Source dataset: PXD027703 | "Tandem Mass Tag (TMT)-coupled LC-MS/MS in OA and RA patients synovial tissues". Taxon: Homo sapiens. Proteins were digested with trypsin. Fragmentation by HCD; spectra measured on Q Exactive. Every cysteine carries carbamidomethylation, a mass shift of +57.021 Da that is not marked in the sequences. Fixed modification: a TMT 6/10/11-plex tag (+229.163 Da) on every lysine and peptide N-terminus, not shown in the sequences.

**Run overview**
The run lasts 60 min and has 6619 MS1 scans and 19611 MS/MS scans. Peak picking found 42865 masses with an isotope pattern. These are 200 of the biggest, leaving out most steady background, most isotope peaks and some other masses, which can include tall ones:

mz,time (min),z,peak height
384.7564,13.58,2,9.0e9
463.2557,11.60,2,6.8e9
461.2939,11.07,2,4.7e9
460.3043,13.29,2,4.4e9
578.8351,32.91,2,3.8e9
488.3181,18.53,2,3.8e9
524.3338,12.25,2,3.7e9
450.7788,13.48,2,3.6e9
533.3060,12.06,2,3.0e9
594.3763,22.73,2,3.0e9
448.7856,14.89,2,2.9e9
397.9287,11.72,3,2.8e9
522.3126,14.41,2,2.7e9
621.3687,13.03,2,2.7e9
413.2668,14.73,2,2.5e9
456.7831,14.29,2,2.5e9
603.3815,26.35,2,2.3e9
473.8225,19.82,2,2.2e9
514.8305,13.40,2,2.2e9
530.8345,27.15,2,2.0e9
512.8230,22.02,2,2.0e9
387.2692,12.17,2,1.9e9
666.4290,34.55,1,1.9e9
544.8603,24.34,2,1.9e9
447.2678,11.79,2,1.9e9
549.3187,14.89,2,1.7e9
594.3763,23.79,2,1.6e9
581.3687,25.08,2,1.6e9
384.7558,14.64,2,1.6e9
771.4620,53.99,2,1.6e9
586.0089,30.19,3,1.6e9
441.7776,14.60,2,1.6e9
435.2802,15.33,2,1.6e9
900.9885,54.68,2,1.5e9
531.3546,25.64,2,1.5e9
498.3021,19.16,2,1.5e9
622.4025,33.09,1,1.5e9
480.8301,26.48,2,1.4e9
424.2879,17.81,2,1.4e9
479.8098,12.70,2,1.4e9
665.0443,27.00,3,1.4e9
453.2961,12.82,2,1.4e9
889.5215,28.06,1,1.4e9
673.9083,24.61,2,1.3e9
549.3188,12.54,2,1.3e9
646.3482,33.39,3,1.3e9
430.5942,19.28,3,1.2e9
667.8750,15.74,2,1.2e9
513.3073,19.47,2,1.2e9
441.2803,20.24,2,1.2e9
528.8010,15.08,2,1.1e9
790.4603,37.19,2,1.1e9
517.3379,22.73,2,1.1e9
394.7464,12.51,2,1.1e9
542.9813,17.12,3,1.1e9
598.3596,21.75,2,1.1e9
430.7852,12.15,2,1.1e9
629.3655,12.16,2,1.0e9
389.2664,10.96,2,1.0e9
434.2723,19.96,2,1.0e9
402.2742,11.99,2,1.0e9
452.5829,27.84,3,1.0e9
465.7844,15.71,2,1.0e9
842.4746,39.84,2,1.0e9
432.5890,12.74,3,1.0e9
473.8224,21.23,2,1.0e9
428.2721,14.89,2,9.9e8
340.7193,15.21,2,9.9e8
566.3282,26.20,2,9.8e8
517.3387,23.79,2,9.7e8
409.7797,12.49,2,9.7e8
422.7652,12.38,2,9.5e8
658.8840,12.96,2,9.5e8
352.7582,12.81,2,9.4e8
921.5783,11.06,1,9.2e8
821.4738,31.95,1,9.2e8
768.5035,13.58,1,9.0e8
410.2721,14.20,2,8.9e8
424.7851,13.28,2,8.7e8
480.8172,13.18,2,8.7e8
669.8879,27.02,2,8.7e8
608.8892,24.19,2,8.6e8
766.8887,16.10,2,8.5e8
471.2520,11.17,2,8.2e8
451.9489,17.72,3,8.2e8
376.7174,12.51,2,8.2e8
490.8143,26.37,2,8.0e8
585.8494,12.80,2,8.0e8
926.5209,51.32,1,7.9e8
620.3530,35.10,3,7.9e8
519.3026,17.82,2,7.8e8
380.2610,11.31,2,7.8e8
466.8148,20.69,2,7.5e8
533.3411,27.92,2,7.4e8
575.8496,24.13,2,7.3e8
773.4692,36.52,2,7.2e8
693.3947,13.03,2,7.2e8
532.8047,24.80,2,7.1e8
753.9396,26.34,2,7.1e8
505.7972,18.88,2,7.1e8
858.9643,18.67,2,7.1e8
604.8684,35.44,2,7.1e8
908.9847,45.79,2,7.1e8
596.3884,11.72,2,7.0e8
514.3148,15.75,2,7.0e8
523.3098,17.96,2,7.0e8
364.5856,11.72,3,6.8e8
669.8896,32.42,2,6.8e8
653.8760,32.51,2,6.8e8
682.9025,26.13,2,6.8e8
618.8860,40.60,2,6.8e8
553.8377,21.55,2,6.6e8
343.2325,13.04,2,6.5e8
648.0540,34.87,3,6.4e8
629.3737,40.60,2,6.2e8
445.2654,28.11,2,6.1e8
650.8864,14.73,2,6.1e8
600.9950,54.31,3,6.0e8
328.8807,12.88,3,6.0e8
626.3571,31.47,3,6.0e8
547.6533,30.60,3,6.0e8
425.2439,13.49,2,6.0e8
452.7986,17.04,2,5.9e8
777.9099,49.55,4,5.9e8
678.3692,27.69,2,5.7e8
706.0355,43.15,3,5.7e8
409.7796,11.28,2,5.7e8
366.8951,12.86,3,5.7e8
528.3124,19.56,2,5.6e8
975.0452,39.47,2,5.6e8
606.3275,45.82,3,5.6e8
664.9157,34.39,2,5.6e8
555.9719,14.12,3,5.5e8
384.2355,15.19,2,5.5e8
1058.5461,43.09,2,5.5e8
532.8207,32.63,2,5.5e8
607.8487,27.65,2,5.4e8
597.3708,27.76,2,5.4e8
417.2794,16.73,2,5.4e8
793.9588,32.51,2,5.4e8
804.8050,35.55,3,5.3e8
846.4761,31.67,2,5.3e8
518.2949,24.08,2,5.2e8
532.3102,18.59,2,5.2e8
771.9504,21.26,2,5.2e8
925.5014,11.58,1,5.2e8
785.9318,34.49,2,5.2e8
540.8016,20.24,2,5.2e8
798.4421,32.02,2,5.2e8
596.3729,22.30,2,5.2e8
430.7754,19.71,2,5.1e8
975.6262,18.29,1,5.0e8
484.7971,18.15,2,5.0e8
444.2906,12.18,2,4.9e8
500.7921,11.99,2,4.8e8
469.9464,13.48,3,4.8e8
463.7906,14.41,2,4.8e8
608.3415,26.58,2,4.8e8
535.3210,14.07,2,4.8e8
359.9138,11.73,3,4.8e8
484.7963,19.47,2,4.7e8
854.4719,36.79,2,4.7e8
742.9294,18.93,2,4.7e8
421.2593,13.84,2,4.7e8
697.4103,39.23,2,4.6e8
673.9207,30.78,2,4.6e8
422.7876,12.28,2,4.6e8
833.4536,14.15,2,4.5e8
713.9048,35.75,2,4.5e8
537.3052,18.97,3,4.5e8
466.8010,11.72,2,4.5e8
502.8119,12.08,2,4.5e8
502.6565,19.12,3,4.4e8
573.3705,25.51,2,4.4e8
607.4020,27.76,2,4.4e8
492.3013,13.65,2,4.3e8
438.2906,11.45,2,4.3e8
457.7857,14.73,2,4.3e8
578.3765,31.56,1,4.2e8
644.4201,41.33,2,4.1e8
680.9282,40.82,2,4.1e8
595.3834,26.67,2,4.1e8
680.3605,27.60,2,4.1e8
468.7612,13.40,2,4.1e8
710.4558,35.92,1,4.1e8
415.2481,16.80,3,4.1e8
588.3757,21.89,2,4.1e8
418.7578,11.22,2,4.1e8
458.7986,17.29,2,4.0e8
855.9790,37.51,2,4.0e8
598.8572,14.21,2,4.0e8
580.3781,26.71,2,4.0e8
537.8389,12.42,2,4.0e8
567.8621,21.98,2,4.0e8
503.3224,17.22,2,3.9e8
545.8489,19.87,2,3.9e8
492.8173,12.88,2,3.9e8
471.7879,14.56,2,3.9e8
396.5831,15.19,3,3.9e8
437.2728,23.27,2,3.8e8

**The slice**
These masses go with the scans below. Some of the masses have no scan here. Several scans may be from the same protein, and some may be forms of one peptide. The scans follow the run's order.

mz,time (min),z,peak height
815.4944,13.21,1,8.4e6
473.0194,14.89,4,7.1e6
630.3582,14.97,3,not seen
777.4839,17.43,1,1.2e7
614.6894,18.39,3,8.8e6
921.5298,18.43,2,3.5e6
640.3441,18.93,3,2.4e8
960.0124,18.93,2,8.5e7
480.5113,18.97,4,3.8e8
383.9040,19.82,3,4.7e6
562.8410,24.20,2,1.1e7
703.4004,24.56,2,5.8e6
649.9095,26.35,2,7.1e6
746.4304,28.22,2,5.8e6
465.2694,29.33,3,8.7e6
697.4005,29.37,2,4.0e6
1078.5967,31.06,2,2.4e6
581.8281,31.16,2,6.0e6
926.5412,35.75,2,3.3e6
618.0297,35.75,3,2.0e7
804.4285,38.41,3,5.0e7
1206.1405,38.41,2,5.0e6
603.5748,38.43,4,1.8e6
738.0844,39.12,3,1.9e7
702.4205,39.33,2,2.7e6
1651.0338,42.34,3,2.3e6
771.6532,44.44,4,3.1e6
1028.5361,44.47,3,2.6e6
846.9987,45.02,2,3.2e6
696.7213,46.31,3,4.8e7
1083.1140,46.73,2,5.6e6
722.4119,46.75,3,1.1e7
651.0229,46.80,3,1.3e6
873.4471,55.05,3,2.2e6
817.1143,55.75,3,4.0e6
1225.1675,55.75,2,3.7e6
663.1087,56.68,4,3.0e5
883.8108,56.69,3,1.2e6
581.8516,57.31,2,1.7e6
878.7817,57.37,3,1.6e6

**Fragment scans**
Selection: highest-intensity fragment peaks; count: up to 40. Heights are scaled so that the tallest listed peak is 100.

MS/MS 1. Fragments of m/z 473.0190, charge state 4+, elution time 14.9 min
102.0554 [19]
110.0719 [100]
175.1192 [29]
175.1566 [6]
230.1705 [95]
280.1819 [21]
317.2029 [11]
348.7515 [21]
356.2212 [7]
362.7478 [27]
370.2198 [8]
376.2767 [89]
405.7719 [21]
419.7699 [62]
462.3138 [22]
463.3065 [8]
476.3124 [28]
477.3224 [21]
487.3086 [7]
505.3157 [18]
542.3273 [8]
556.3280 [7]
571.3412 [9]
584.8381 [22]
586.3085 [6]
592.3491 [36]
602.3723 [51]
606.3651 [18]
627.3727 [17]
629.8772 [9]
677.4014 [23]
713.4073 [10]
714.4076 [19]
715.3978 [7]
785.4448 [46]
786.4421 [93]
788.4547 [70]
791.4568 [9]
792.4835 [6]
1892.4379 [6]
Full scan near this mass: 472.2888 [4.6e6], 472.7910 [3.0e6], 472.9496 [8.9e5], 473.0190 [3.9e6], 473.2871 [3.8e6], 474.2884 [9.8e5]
Ranked matches:
* KHNLCGESEK (confidence 99%)
Assigned peaks: 376.2767 y1+; 505.3157 y2+; 592.3491 y3+; 362.7478 b2++; 419.7699 b3++; 280.1819 b3+++; 476.3124 b4++; 556.3280 b5++; 584.8381 b6++; 487.3086 y2-H2O+; 102.0554 Imm-E; 110.0719 Imm-H; 230.1705 cleaved tag

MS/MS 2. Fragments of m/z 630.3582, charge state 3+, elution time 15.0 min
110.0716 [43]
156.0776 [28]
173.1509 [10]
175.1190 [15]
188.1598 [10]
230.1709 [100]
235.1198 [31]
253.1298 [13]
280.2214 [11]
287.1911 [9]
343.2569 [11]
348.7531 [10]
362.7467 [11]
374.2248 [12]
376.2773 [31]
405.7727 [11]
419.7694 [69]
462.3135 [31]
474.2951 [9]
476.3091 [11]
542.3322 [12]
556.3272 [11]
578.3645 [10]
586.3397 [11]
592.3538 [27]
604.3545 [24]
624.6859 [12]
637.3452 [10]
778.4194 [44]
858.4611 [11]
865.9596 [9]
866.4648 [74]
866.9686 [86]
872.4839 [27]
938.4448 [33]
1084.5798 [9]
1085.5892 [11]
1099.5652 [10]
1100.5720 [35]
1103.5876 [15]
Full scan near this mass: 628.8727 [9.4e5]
The same neutral mass as scan 1, at another charge and at about the same time. The peaks in common include that scan's b2++, b3++, b4++, b5++, y1+ and y3+.
Ranked matches:
* KHNLCGESEK (confidence 99%)
Assigned peaks: 376.2773 y1+; 592.3538 y3+; 778.4194 y5+; 938.4448 y6+; 362.7467 b2++; 419.7694 b3++; 476.3091 b4++; 556.3272 b5++; 624.6859 precursor-NH3+++; 110.0716 Imm-H; 230.1709 cleaved tag

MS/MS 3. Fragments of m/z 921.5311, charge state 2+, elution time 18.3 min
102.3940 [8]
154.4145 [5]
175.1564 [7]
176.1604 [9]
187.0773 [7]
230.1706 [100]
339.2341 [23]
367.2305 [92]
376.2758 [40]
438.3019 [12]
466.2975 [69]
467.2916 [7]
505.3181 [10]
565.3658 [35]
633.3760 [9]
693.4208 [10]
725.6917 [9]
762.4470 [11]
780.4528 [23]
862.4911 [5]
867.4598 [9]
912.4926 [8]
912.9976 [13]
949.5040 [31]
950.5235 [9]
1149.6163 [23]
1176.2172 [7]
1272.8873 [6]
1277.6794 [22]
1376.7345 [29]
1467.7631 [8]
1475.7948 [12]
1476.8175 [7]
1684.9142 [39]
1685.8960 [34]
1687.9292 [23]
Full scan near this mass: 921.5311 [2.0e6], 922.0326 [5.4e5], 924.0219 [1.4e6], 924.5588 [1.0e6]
Ranked matches:
* HVVQSISTQQEK (confidence 99%)
Assigned peaks: 376.2758 y1+; 505.3181 y2+; 633.3760 y3+; 862.4911 y5+; 949.5040 y6+; 1149.6163 y8+; 1277.6794 y9+; 1376.7345 y10+; 367.2305 b1+; 466.2975 b2+; 565.3658 b3+; 693.4208 b4+; 780.4528 b5+; 762.4470 b5-H2O+; 339.2341 a1+; 438.3019 a2+; 912.9976 precursor-NH3++; 230.1706 cleaved tag

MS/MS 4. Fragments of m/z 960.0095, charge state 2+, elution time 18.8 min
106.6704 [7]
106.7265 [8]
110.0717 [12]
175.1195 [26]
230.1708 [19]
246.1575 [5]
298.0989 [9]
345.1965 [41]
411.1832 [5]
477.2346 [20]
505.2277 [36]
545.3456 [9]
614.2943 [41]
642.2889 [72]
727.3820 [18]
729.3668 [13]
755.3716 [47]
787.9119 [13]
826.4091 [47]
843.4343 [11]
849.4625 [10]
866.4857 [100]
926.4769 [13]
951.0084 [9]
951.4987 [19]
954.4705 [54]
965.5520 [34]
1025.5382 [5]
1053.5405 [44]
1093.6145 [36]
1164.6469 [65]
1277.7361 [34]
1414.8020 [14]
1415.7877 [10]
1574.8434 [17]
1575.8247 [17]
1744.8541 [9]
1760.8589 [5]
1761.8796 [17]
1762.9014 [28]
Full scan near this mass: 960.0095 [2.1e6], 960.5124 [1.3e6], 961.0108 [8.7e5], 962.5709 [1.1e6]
Ranked matches:
* DCHLAQVPSHTVVAR (confidence 99%)
Assigned peaks: 175.1195 y1+; 246.1575 y2+; 545.3456 y5+; 866.4857 y8+; 965.5520 y9+; 1093.6145 y10+; 1164.6469 y11+; 1277.7361 y12+; 1414.8020 y13+; 1574.8434 y14+; 345.1965 b1+; 505.2277 b2+; 642.2889 b3+; 755.3716 b4+; 826.4091 b5+; 954.4705 b6+; 1053.5405 b7+; 787.9119 b12++; 849.4625 y8-NH3+; 729.3668 b11-H2O++; 477.2346 a2+; 614.2943 a3+; 727.3820 a4+; 926.4769 a6+; 1025.5382 a7+; 951.0084 precursor-H2O++; 951.4987 precursor-NH3++; 298.0989 internal CH; 411.1832 internal CHL; 110.0717 Imm-H; 230.1708 cleaved tag

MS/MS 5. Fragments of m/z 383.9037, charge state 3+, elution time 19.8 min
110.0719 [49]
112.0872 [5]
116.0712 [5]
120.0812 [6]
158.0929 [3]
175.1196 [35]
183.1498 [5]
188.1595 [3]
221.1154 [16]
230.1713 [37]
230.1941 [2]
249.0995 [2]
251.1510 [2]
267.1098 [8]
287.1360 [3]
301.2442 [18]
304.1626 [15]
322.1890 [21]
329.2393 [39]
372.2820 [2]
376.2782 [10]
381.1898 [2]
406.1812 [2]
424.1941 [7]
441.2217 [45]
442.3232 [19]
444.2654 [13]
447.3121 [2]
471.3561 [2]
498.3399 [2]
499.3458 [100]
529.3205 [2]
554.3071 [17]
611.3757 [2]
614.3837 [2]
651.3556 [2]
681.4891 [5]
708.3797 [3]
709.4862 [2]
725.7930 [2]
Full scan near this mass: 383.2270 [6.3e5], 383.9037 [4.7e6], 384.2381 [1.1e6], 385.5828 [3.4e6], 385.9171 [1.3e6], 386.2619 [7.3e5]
Ranked matches:
* VLGPIHER (confidence 99%)
Assigned peaks: 175.1196 y1+; 304.1626 y2+; 441.2217 y3+; 221.1154 y3++; 554.3071 y4+; 651.3556 y5+; 708.3797 y6+; 329.2393 b1+; 442.3232 b2+; 499.3458 b3+; 709.4862 b5+; 158.0929 y1-NH3+; 287.1360 y2-NH3+; 424.1941 y3-NH3+; 301.2442 a1+; 471.3561 a3+; 681.4891 a5+; 249.0995 internal HE-H2O; 251.1510 internal IH; 267.1098 internal HE; 110.0719 Imm-H; 112.0872 Imm-R-NH3; 230.1713 cleaved tag

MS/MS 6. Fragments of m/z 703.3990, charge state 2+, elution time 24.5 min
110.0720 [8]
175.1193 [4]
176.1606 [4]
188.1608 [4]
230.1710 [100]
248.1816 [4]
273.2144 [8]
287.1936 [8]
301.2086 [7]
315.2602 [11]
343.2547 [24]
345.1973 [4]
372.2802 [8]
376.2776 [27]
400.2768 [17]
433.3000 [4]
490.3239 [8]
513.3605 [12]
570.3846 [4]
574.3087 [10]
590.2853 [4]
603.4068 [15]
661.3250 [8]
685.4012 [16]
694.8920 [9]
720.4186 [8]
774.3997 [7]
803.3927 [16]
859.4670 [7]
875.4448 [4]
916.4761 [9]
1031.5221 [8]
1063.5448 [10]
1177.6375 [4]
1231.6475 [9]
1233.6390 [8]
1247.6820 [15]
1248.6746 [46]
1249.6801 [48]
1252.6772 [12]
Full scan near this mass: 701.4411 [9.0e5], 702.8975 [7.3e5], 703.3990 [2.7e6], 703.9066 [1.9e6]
Ranked matches:
* LCGQDLNK (confidence 95%)
Assigned peaks: 376.2776 y1+; 490.3239 y2+; 603.4068 y3+; 1063.5448 y7+; 343.2547 b1+; 803.3927 b5+; 916.4761 b6+; 315.2602 a1+; 694.8920 precursor-NH3++; 230.1710 cleaved tag

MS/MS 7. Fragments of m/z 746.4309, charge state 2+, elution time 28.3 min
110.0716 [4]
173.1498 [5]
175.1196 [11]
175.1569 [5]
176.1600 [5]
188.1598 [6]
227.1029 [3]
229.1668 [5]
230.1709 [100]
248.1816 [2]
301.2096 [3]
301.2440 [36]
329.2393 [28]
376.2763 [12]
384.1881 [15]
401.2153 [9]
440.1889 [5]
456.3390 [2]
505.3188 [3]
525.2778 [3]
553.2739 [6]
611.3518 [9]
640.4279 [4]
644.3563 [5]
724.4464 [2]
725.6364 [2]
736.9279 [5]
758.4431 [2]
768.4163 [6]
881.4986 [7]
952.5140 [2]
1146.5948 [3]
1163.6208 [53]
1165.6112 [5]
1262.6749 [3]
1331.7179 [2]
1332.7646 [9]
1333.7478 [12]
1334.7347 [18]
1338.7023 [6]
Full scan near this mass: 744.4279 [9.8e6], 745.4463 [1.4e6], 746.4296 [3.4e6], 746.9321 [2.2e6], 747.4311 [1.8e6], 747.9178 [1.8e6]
Ranked matches:
* VPNNNLPIPER (confidence 99%)
Assigned peaks: 175.1196 y1+; 401.2153 y3+; 611.3518 y5+; 952.5140 y8+; 1163.6208 y10+; 329.2393 b1+; 768.4163 b5+; 881.4986 b6+; 384.1881 y3-NH3+; 525.2778 y9-NH3++; 1146.5948 y10-NH3+; 301.2440 a1+; 227.1029 internal PE; 440.1889 internal PNNN; 553.2739 internal PNNNL; 230.1709 cleaved tag

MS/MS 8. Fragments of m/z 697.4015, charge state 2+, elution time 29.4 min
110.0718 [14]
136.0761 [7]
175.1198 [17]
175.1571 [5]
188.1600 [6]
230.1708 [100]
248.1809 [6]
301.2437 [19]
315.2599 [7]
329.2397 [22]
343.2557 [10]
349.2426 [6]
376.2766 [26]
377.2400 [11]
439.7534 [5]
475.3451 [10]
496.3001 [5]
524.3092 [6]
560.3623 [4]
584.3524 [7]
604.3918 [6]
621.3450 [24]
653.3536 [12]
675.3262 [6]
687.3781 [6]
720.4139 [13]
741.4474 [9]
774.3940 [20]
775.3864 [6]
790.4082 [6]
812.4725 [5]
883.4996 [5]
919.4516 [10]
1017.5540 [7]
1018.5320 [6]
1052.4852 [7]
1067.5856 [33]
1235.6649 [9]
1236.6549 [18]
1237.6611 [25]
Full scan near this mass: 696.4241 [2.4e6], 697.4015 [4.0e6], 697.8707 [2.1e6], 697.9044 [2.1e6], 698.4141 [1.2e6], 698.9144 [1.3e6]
Ranked matches:
* FFEHEVK (confidence 99%)
Assigned peaks: 376.2766 y1+; 475.3451 y2+; 604.3918 y3+; 741.4474 y4+; 1017.5540 y6+; 377.2400 b1+; 524.3092 b2+; 653.3536 b3+; 790.4082 b4+; 919.4516 b5+; 1018.5320 b6+; 349.2426 a1+; 110.0718 Imm-H; 230.1708 cleaved tag
Looks chimeric with: LYDVPANSMR/2 at m/z 697.87, with 175.1198 y1+; 621.3450 b3+; 675.3262 y6+; 720.4139 b4+; 774.3940 y7+; 1052.4852 y9+

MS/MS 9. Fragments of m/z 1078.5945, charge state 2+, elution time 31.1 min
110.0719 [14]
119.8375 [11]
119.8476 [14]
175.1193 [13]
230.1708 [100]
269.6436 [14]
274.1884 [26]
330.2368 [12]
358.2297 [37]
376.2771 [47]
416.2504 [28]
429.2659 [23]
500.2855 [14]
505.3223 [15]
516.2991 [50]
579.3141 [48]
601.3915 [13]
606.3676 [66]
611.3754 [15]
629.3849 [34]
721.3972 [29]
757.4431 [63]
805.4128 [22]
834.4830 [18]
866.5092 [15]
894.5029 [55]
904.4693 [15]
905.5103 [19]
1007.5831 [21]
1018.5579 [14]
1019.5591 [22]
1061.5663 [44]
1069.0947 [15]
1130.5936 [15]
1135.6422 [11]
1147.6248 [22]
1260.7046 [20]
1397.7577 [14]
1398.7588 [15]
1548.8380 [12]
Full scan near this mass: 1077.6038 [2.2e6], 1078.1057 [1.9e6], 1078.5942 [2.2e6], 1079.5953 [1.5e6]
Ranked matches:
* QASIQHIQNAIDTEK isolated at M+2 (confidence 90%)
Assigned peaks: 376.2771 y1+; 505.3223 y2+; 606.3676 y3+; 721.3972 y4+; 834.4830 y5+; 905.5103 y6+; 1019.5591 y7+; 1147.6248 y8+; 1260.7046 y9+; 1397.7577 y10+; 358.2297 b1+; 429.2659 b2+; 516.2991 b3+; 629.3849 b4+; 757.4431 b5+; 894.5029 b6+; 1007.5831 b7+; 1135.6422 b8+; 1548.8380 b12+; 1130.5936 y8-NH3+; 611.3754 b4-H2O+; 330.2368 a1+; 601.3915 a4+; 866.5092 a6+; 1069.0947 precursor-NH3++; 110.0719 Imm-H; 230.1708 cleaved tag; 1398.7588 y10+ iso1

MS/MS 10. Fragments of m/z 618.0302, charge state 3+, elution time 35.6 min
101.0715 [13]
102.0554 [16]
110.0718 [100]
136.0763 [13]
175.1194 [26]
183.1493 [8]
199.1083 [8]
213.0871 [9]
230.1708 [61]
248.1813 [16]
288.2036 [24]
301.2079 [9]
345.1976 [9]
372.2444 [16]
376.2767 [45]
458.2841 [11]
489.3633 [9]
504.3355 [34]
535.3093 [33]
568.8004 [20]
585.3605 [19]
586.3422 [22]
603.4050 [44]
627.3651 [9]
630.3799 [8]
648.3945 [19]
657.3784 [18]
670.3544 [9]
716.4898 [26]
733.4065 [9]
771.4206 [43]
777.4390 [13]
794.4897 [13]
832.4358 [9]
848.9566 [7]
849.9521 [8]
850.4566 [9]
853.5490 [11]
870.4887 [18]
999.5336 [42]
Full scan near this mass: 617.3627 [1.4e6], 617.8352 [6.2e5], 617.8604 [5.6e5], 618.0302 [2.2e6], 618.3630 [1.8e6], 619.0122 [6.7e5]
Ranked matches:
* DLQANVEHLVQK (confidence 99%)
Assigned peaks: 376.2767 y1+; 504.3355 y2+; 603.4050 y3+; 716.4898 y4+; 853.5490 y5+; 345.1976 b1+; 458.2841 b2+; 586.3422 b3+; 657.3784 b4+; 771.4206 b5+; 870.4887 b6+; 999.5336 b7+; 568.8004 b8++; 101.0715 Imm-Q; 102.0554 Imm-E; 110.0718 Imm-H; 230.1708 cleaved tag

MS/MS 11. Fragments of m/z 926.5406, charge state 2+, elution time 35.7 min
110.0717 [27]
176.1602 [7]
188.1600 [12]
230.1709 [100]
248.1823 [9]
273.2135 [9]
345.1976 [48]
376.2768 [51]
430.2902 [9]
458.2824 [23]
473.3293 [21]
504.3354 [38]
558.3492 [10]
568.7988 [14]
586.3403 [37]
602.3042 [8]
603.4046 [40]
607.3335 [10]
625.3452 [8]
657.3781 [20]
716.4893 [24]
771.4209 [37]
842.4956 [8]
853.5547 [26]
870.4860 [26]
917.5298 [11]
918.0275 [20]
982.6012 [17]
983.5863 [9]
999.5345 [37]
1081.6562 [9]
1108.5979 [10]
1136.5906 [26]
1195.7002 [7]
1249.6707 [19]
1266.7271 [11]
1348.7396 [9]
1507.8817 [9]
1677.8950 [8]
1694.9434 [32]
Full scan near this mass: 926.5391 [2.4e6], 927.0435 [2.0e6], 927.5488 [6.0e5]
Same neutral mass as scan 10, in a different charge state and at about the same time. Recurring here: that scan's b6+, b7+, b8++, y1+, y2+, y3+, y4+ and y5+.
Ranked matches:
* DLQANVEHLVQK (confidence 99%)
Assigned peaks: 376.2768 y1+; 504.3354 y2+; 603.4046 y3+; 716.4893 y4+; 853.5547 y5+; 1081.6562 y7+; 1195.7002 y8+; 1266.7271 y9+; 1507.8817 y11+; 345.1976 b1+; 458.2824 b2+; 586.3403 b3+; 657.3781 b4+; 771.4209 b5+; 870.4860 b6+; 999.5345 b7+; 1136.5906 b8+; 568.7988 b8++; 1249.6707 b9+; 625.3452 b9++; 1348.7396 b10+; 430.2902 a2+; 558.3492 a3+; 842.4956 a6+; 1108.5979 a8+; 917.5298 precursor-H2O++; 918.0275 precursor-NH3++; 110.0717 Imm-H; 230.1709 cleaved tag

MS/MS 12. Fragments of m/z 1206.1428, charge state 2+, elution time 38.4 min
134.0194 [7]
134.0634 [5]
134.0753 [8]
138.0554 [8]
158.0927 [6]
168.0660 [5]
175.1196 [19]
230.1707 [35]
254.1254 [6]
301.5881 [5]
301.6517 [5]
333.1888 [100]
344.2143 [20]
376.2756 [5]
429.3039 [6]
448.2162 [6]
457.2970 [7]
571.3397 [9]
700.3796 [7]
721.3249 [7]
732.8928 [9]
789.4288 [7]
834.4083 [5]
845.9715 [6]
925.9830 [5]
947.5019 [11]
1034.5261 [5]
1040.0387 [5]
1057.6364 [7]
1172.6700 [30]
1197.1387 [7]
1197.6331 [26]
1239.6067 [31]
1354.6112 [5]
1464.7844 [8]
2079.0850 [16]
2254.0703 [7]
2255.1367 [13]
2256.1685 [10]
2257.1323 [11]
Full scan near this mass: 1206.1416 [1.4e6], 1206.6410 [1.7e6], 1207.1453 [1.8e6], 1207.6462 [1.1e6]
Ranked matches:
* NLNEKDYELLCLDGTR (confidence 99%)
Assigned peaks: 175.1196 y1+; 333.1888 y3+; 448.2162 y4+; 721.3249 y6+; 834.4083 y7+; 947.5019 y8+; 1239.6067 y10+; 1354.6112 y11+; 1034.5261 y15++; 344.2143 b1+; 457.2970 b2+; 571.3397 b3+; 700.3796 b4+; 1057.6364 b5+; 1172.6700 b6+; 1464.7844 b8+; 732.8928 b8++; 789.4288 b9++; 845.9715 b10++; 925.9830 b11++; 2079.0850 b13+; 1040.0387 b13++; 158.0927 y1-NH3+; 429.3039 a2+; 1197.1387 precursor-H2O++; 1197.6331 precursor-NH3++; 230.1707 cleaved tag

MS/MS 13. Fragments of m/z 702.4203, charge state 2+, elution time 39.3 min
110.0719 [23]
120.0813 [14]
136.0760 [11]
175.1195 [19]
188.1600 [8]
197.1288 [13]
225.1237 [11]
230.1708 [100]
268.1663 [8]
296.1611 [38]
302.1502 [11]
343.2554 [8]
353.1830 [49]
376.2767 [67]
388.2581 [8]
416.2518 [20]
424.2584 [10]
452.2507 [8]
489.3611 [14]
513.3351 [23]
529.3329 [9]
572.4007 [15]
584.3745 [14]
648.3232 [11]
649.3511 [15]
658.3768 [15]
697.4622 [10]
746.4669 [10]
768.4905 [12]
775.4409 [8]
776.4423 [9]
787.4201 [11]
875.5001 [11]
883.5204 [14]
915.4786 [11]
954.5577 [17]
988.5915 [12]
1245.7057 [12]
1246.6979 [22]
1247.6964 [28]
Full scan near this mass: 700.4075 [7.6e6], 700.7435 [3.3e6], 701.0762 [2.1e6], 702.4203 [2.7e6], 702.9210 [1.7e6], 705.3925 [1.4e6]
Ranked matches:
* WLEEQLK (confidence 99%)
Assigned peaks: 376.2767 y1+; 489.3611 y2+; 746.4669 y4+; 875.5001 y5+; 988.5915 y6+; 416.2518 b1+; 529.3329 b2+; 658.3768 b3+; 787.4201 b4+; 915.4786 b5+; 388.2581 a1+; 230.1708 cleaved tag

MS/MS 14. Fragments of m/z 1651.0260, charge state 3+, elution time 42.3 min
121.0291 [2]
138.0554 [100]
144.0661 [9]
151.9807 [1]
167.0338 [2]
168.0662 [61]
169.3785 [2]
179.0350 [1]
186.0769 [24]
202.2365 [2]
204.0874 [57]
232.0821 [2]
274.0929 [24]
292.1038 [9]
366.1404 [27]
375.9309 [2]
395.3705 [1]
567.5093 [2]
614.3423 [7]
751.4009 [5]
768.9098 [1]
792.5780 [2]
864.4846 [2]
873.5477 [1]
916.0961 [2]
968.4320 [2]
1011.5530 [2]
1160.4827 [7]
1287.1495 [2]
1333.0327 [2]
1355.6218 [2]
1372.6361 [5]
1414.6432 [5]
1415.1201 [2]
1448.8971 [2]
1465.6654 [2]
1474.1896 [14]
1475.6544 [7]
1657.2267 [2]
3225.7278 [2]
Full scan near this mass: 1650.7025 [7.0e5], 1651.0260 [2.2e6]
Ranked matches: no peptide assigned

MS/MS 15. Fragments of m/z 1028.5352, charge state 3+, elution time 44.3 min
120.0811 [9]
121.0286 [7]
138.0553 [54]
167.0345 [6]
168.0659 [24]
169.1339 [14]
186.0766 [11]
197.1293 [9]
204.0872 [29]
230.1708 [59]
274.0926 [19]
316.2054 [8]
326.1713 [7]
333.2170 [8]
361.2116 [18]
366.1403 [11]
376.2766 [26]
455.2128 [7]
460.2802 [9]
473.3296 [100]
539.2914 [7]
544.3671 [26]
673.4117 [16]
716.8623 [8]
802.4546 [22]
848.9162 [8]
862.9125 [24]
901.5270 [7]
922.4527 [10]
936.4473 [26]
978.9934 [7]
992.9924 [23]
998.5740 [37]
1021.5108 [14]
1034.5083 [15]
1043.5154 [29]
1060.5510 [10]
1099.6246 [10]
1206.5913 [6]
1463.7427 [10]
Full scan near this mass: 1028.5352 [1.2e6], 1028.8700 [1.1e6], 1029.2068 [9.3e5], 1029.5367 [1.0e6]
Ranked matches:
* MVGSYGPRPEEYEFLTPVEEAPK (confidence 99%)
Assigned peaks: 376.2766 y1+; 473.3296 y2+; 544.3671 y3+; 673.4117 y4+; 802.4546 y5+; 901.5270 y6+; 998.5740 y7+; 1099.6246 y8+; 361.2116 b1+; 460.2802 b2+; 539.2914 b8++; 716.8623 b11++; 862.9125 b13++; 936.4473 b14++; 992.9924 b15++; 1043.5154 b16++; 1060.5510 b8-NH3+; 1034.5083 b16-H2O++; 333.2170 a1+; 169.1339 internal PV-CO; 197.1293 internal PV; 326.1713 internal PVE; 455.2128 internal PVEE; 120.0811 Imm-F; 230.1708 cleaved tag

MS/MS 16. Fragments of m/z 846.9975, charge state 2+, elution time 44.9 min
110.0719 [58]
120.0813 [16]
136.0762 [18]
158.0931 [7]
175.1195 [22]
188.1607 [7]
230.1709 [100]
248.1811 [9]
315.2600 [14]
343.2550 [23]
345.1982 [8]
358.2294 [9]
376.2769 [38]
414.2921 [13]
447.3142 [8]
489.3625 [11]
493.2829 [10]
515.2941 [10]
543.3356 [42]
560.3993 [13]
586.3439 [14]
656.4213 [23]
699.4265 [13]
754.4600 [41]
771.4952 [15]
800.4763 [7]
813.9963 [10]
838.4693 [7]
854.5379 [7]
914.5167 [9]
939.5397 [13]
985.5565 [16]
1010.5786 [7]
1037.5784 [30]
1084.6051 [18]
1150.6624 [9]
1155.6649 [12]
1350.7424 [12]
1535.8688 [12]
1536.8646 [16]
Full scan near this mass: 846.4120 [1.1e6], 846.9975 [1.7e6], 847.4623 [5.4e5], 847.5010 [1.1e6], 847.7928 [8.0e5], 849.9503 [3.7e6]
Ranked matches:
* LAELPADALGPLQR (confidence 99%)
Assigned peaks: 175.1195 y1+; 754.4600 y7+; 1037.5784 y10+; 1150.6624 y11+; 1350.7424 y13+; 343.2550 b1+; 414.2921 b2+; 543.3356 b3+; 656.4213 b4+; 939.5397 b7+; 1010.5786 b8+; 158.0931 y1-NH3+; 315.2600 a1+; 230.1709 cleaved tag

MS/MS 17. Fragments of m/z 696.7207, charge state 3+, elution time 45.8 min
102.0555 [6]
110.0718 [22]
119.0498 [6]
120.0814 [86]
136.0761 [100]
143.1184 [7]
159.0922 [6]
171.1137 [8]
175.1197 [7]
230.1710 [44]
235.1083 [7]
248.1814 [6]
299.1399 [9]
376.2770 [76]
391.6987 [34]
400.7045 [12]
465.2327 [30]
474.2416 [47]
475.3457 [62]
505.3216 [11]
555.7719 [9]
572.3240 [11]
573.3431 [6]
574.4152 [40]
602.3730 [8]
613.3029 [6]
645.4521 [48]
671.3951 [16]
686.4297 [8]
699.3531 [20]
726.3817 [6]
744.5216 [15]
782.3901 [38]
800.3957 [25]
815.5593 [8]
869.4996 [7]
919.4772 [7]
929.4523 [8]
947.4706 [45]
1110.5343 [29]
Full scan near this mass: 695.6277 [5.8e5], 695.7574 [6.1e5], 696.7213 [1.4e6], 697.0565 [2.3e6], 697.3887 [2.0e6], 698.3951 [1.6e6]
Ranked matches:
* EDPQTFYYAVAVVK (confidence 99%)
Assigned peaks: 376.2770 y1+; 475.3457 y2+; 574.4152 y3+; 645.4521 y4+; 744.5216 y5+; 815.5593 y6+; 474.2416 b2+; 699.3531 b4+; 800.3957 b5+; 947.4706 b6+; 1110.5343 b7+; 782.3901 b5-H2O+; 929.4523 b6-H2O+; 919.4772 a6+; 143.1184 internal AV-CO; 171.1137 internal AV; 235.1083 internal YA; 102.0555 Imm-E; 120.0814 Imm-F; 136.0761 Imm-Y; 230.1710 cleaved tag

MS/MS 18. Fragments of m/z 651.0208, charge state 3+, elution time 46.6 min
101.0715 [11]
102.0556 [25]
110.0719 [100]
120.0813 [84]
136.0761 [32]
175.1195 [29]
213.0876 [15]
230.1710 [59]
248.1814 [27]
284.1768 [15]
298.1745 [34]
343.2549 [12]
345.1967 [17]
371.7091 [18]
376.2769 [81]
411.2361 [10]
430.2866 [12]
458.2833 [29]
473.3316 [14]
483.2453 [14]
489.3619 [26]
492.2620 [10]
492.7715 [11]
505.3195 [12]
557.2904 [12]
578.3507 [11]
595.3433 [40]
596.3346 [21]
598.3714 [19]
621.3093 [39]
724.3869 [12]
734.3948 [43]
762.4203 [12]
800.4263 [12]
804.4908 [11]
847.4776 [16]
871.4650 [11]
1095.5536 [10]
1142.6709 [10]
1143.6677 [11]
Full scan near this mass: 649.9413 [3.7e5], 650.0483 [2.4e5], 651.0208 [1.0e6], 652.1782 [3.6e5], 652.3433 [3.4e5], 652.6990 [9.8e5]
Ranked matches:
* DLHFLEELQLGHNR isolated at M+1 (confidence 99%)
Assigned peaks: 175.1195 y1+; 483.2453 y4+; 596.3346 y5+; 724.3869 y6+; 1095.5536 y9+; 345.1967 b1+; 458.2833 b2+; 595.3433 b3+; 298.1745 b3++; 371.7091 b4++; 492.7715 b6++; 557.2904 b7++; 430.2866 a2+; 101.0715 Imm-Q; 102.0556 Imm-E; 110.0719 Imm-H; 120.0813 Imm-F; 230.1710 cleaved tag

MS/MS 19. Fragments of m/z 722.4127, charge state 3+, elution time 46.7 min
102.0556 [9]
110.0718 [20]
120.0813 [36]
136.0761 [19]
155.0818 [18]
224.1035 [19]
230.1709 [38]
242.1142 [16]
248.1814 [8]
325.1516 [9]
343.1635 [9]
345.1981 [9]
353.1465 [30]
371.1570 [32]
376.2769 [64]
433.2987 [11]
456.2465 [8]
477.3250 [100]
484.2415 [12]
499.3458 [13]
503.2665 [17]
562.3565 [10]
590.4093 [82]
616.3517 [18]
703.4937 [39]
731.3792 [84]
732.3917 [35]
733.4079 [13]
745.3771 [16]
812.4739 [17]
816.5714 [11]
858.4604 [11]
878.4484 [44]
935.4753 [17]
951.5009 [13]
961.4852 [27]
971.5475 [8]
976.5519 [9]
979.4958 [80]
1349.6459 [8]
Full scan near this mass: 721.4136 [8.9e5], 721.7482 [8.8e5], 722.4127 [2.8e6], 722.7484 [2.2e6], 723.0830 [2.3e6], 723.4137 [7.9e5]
Ranked matches:
* DGTIDFTPGSELLITK (confidence 99%)
Assigned peaks: 376.2769 y1+; 477.3250 y2+; 590.4093 y3+; 703.4937 y4+; 816.5714 y5+; 345.1981 b1+; 503.2665 b3+; 616.3517 b4+; 731.3792 b5+; 878.4484 b6+; 979.4958 b7+; 1349.6459 b11+; 961.4852 b7-H2O+; 951.5009 a7+; 155.0818 internal PG; 224.1035 internal PGS-H2O; 242.1142 internal PGS; 343.1635 internal TPGS; 371.1570 internal PGSE; 484.2415 internal PGSEL; 102.0556 Imm-E; 120.0813 Imm-F; 230.1709 cleaved tag

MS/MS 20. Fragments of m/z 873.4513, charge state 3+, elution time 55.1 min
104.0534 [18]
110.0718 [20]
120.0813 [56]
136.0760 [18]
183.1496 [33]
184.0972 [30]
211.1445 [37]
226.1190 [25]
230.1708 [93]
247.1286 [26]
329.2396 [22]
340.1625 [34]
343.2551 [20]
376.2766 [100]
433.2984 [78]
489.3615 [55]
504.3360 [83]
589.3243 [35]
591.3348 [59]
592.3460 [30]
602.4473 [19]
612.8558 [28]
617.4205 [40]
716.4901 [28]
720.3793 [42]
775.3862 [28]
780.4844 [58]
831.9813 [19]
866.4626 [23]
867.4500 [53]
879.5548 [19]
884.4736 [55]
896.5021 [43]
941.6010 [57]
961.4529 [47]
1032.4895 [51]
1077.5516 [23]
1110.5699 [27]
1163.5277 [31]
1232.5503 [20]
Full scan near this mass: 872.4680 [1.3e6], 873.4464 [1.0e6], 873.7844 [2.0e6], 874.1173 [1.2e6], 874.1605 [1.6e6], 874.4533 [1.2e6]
Ranked matches:
* IMN(+0.98)GEADAMSLDGGFVYIAGK (confidence 98%)
Assigned peaks: 376.2766 y1+; 433.2984 y2+; 504.3360 y3+; 617.4205 y4+; 780.4844 y5+; 879.5548 y6+; 343.2551 b1+; 589.3243 b3+; 775.3862 b5+; 961.4529 b7+; 1032.4895 b8+; 1163.5277 b9+; 1232.5503 b10-H2O+; 867.4500 precursor-H2O+++; 104.0534 Imm-M; 120.0813 Imm-F; 136.0760 Imm-Y; 230.1708 cleaved tag

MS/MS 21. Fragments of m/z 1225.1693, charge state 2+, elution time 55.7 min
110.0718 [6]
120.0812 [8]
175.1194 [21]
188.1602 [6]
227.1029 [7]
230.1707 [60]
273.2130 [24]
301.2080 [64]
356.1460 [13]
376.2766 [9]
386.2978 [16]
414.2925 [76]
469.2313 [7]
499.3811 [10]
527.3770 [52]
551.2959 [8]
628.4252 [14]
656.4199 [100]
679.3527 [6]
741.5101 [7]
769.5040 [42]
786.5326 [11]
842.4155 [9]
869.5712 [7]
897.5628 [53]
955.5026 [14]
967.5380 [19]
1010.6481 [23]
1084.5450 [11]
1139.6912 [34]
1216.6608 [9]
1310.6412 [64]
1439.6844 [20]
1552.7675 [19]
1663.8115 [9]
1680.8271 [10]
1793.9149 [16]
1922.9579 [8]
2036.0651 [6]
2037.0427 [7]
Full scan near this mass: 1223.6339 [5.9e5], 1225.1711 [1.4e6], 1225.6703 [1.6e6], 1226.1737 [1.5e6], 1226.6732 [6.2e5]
Ranked matches:
* ALLELQLEPEELYQTFQR (confidence 99%)
Assigned peaks: 175.1194 y1+; 551.2959 y4+; 679.3527 y5+; 842.4155 y6+; 955.5026 y7+; 1084.5450 y8+; 1310.6412 y10+; 1439.6844 y11+; 1552.7675 y12+; 1680.8271 y13+; 1793.9149 y14+; 1922.9579 y15+; 301.2080 b1+; 414.2925 b2+; 527.3770 b3+; 656.4199 b4+; 769.5040 b5+; 897.5628 b6+; 1010.6481 b7+; 1139.6912 b8+; 1663.8115 y13-NH3+; 273.2130 a1+; 386.2978 a2+; 499.3811 a3+; 628.4252 a4+; 741.5101 a5+; 869.5712 a6+; 1216.6608 precursor-NH3++; 227.1029 internal EP; 356.1460 internal EPE; 469.2313 internal LEPE; 120.0812 Imm-F; 230.1707 cleaved tag

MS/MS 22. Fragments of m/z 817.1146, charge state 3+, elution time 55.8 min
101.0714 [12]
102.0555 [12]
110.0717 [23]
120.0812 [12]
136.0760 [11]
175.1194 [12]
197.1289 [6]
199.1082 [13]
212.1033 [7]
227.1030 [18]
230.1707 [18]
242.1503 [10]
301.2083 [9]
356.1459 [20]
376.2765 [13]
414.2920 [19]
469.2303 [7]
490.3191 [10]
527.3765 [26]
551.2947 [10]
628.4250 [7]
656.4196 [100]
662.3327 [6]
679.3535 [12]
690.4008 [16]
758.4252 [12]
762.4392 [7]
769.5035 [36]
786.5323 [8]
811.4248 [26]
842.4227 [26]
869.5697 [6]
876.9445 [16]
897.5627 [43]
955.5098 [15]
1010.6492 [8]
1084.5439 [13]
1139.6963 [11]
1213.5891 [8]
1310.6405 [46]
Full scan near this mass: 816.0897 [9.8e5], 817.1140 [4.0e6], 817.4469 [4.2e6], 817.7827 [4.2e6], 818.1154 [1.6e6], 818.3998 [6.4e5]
The same neutral mass as scan 21, in a different charge state and at about the same time. Shared peaks include that scan's b8+, y1+, y4+, y5+, y6+, y7+, y8+ and y10+.
Ranked matches:
* ALLELQLEPEELYQTFQR (confidence 99%)
Assigned peaks: 175.1194 y1+; 551.2947 y4+; 679.3535 y5+; 842.4227 y6+; 955.5098 y7+; 1084.5439 y8+; 1213.5891 y9+; 1310.6405 y10+; 301.2083 b1+; 414.2920 b2+; 527.3765 b3+; 656.4196 b4+; 769.5035 b5+; 897.5627 b6+; 1010.6492 b7+; 1139.6963 b8+; 662.3327 y5-NH3+; 628.4250 a4+; 869.5697 a6+; 199.1082 internal EP-CO; 227.1030 internal EP; 242.1503 internal LQ; 356.1459 internal EPE; 469.2303 internal LEPE; 101.0714 Imm-Q; 102.0555 Imm-E; 120.0812 Imm-F; 136.0760 Imm-Y; 230.1707 cleaved tag

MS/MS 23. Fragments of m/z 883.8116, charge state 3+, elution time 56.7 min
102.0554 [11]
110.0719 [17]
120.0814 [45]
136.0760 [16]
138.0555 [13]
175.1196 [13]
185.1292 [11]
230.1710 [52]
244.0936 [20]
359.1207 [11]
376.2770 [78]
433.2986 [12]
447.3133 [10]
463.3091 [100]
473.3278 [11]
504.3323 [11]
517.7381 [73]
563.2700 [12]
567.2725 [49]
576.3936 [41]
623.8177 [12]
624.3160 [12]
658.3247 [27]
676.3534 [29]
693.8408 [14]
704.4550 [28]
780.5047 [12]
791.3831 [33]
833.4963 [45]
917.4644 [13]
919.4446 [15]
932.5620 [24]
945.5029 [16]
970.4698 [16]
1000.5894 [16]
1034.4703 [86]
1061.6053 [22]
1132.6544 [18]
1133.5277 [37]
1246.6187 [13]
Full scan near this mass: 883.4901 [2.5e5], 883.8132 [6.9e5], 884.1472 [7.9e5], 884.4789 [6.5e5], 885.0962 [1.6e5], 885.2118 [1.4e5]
Ranked matches:
* AM(+15.99)DLDQDVLSALAEVEQLSK (confidence 99%)
Assigned peaks: 376.2770 y1+; 463.3091 y2+; 576.3936 y3+; 704.4550 y4+; 833.4963 y5+; 932.5620 y6+; 1061.6053 y7+; 1132.6544 y8+; 563.2700 b3+; 676.3534 b4+; 791.3831 b5+; 919.4446 b6+; 1034.4703 b7+; 1133.5277 b8+; 1246.6187 b9+; 970.4698 b7-CH4SO+; 185.1292 internal AL; 244.0936 internal DQ; 359.1207 internal DQD; 102.0554 Imm-E; 230.1710 cleaved tag

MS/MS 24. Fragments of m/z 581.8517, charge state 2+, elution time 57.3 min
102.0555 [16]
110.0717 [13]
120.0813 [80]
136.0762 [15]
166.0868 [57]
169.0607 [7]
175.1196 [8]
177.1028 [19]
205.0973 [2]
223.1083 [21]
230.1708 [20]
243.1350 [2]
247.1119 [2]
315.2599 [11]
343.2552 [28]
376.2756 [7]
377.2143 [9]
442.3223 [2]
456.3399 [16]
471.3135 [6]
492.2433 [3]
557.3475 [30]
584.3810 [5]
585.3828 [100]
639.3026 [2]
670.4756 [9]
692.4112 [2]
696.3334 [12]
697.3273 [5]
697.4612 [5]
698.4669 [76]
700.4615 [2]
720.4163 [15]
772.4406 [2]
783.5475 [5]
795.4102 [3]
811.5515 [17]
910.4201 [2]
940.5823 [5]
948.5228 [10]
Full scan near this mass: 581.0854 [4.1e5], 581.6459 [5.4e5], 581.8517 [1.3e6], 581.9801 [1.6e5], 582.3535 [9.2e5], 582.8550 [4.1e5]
Ranked matches:
* LLELIEGF (confidence 99%)
Assigned peaks: 166.0868 y1+; 223.1083 y2+; 343.2552 b1+; 456.3399 b2+; 585.3828 b3+; 698.4669 b4+; 811.5515 b5+; 205.0973 y2-H2O+; 315.2599 a1+; 670.4756 a4+; 243.1350 internal LE; 102.0555 Imm-E; 120.0813 Imm-F; 230.1708 cleaved tag

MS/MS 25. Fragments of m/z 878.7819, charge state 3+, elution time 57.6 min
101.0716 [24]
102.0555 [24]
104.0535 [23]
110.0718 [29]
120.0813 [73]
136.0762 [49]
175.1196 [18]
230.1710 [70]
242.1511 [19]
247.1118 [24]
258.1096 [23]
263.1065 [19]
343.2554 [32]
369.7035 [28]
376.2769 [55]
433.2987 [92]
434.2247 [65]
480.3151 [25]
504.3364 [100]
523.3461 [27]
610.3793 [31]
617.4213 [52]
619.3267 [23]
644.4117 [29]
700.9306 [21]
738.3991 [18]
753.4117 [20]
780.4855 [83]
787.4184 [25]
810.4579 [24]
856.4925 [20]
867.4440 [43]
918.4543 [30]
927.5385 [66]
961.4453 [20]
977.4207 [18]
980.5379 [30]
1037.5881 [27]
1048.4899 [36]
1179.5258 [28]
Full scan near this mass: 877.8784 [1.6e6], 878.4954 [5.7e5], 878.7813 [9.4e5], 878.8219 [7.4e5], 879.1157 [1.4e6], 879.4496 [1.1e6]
Against scan 20, this peptide measures about 15.99 Da heavier. The peaks in common include scan 20's b1+, y1+, y2+, y3+, y4+ and y5+. Moved by the same mass: that scan's b8+ to 1048.4899, b9+ to 1179.5258.
Ranked matches:
* IM(+15.99)N(+0.98)GEADAMSLDGGFVYIAGK (confidence 70%)
* IMN(+0.98)GEADAM(+15.99)SLDGGFVYIAGK (confidence 10%)
The doubt is over which residue is modified.
Assigned peaks (first sequence): 376.2769 y1+; 433.2987 y2+; 504.3364 y3+; 617.4213 y4+; 780.4855 y5+; 343.2554 b1+; 1048.4899 b8+; 1179.5258 b9+; 242.1511 internal IAG; 258.1096 internal GEA; 102.0555 Imm-E; 104.0535 Imm-M; 120.0813 Imm-F; 136.0762 Imm-Y; 230.1710 cleaved tag

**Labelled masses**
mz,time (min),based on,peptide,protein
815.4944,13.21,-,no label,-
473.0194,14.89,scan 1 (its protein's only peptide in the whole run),KHNLCGESEK,GSTM2 (rests on one peptide)
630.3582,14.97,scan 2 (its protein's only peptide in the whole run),KHNLCGESEK,GSTM2 (rests on one peptide)
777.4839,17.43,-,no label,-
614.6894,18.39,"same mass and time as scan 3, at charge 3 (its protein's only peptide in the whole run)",HVVQSISTQQEK,ATP5PB (rests on one peptide)
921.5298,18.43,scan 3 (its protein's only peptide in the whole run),HVVQSISTQQEK,ATP5PB (rests on one peptide)
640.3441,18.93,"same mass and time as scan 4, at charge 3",DCHLAQVPSHTVVAR,TF
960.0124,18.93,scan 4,DCHLAQVPSHTVVAR,TF
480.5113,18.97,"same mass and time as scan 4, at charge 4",DCHLAQVPSHTVVAR,TF
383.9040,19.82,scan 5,VLGPIHER,DPAGT1
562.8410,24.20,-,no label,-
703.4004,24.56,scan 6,LCGQDLNK,DPAGT1
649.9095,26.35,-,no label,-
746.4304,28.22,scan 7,VPNNNLPIPER,AEBP1
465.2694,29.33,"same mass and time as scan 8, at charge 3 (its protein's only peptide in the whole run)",FFEHEVK,ATP6V0D1 (rests on one peptide)
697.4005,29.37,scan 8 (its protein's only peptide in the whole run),FFEHEVK,ATP6V0D1 (rests on one peptide)
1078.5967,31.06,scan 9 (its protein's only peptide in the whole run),QASIQHIQNAIDTEK isolated at M+2,ATP5PB (rests on one peptide)
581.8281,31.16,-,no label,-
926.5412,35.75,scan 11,DLQANVEHLVQK,PFKM
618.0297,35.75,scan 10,DLQANVEHLVQK,PFKM
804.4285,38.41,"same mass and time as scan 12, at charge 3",NLNEKDYELLCLDGTR,TF
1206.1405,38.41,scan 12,NLNEKDYELLCLDGTR,TF
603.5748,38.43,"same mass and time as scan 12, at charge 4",NLNEKDYELLCLDGTR,TF
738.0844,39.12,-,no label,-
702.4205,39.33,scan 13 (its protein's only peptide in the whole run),WLEEQLK,GOLGA3 (rests on one peptide)
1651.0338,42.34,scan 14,no label,-
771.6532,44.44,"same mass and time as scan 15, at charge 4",MVGSYGPRPEEYEFLTPVEEAPK,ARHGDIB
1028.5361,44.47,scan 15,MVGSYGPRPEEYEFLTPVEEAPK,ARHGDIB
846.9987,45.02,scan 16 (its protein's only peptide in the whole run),LAELPADALGPLQR,IGFALS (rests on one peptide)
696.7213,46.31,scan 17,EDPQTFYYAVAVVK,TF
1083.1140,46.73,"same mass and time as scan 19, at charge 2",DGTIDFTPGSELLITK,MYO1C
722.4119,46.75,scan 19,DGTIDFTPGSELLITK,MYO1C
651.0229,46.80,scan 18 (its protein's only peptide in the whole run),DLHFLEELQLGHNR isolated at M+1,IGFALS (rests on one peptide)
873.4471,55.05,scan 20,IMN(+0.98)GEADAMSLDGGFVYIAGK,TF
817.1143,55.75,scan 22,ALLELQLEPEELYQTFQR,EEF2
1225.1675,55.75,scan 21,ALLELQLEPEELYQTFQR,EEF2
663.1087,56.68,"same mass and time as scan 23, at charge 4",AM(+15.99)DLDQDVLSALAEVEQLSK,LAMB1
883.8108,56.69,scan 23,AM(+15.99)DLDQDVLSALAEVEQLSK,LAMB1
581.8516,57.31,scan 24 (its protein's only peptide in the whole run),LLELIEGF,ASMTL (rests on one peptide)
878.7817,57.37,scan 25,IM(+15.99)N(+0.98)GEADAMSLDGGFVYIAGK (site uncertain),TF

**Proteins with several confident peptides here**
- Scans 3 and 9: 2 peptides of ATP synthase peripheral stalk subunit b, mitochondrial (ATP5PB, P24539). These scans cover residues 140-154 and 222-233 of its 256 residues.
- Scans 4, 12, 17, 20 and 25: 4 peptides of Serotransferrin (TF, P02787). These scans cover residues 108-121, 259-273, 400-420 and 572-587 of its 698 residues.
- Scans 5 and 6: 2 peptides of UDP-N-acetylglucosamine--dolichyl-phosphate N-acetylglucosaminephosphotransferase (DPAGT1, Q9H3H5). These scans cover residues 41-48 and 370-377 of its 408 residues.
- Scans 16 and 18: 2 peptides of Insulin-like growth factor-binding protein complex acid labile subunit (IGFALS, P35858). These scans cover residues 312-325 and 470-483 of its 605 residues.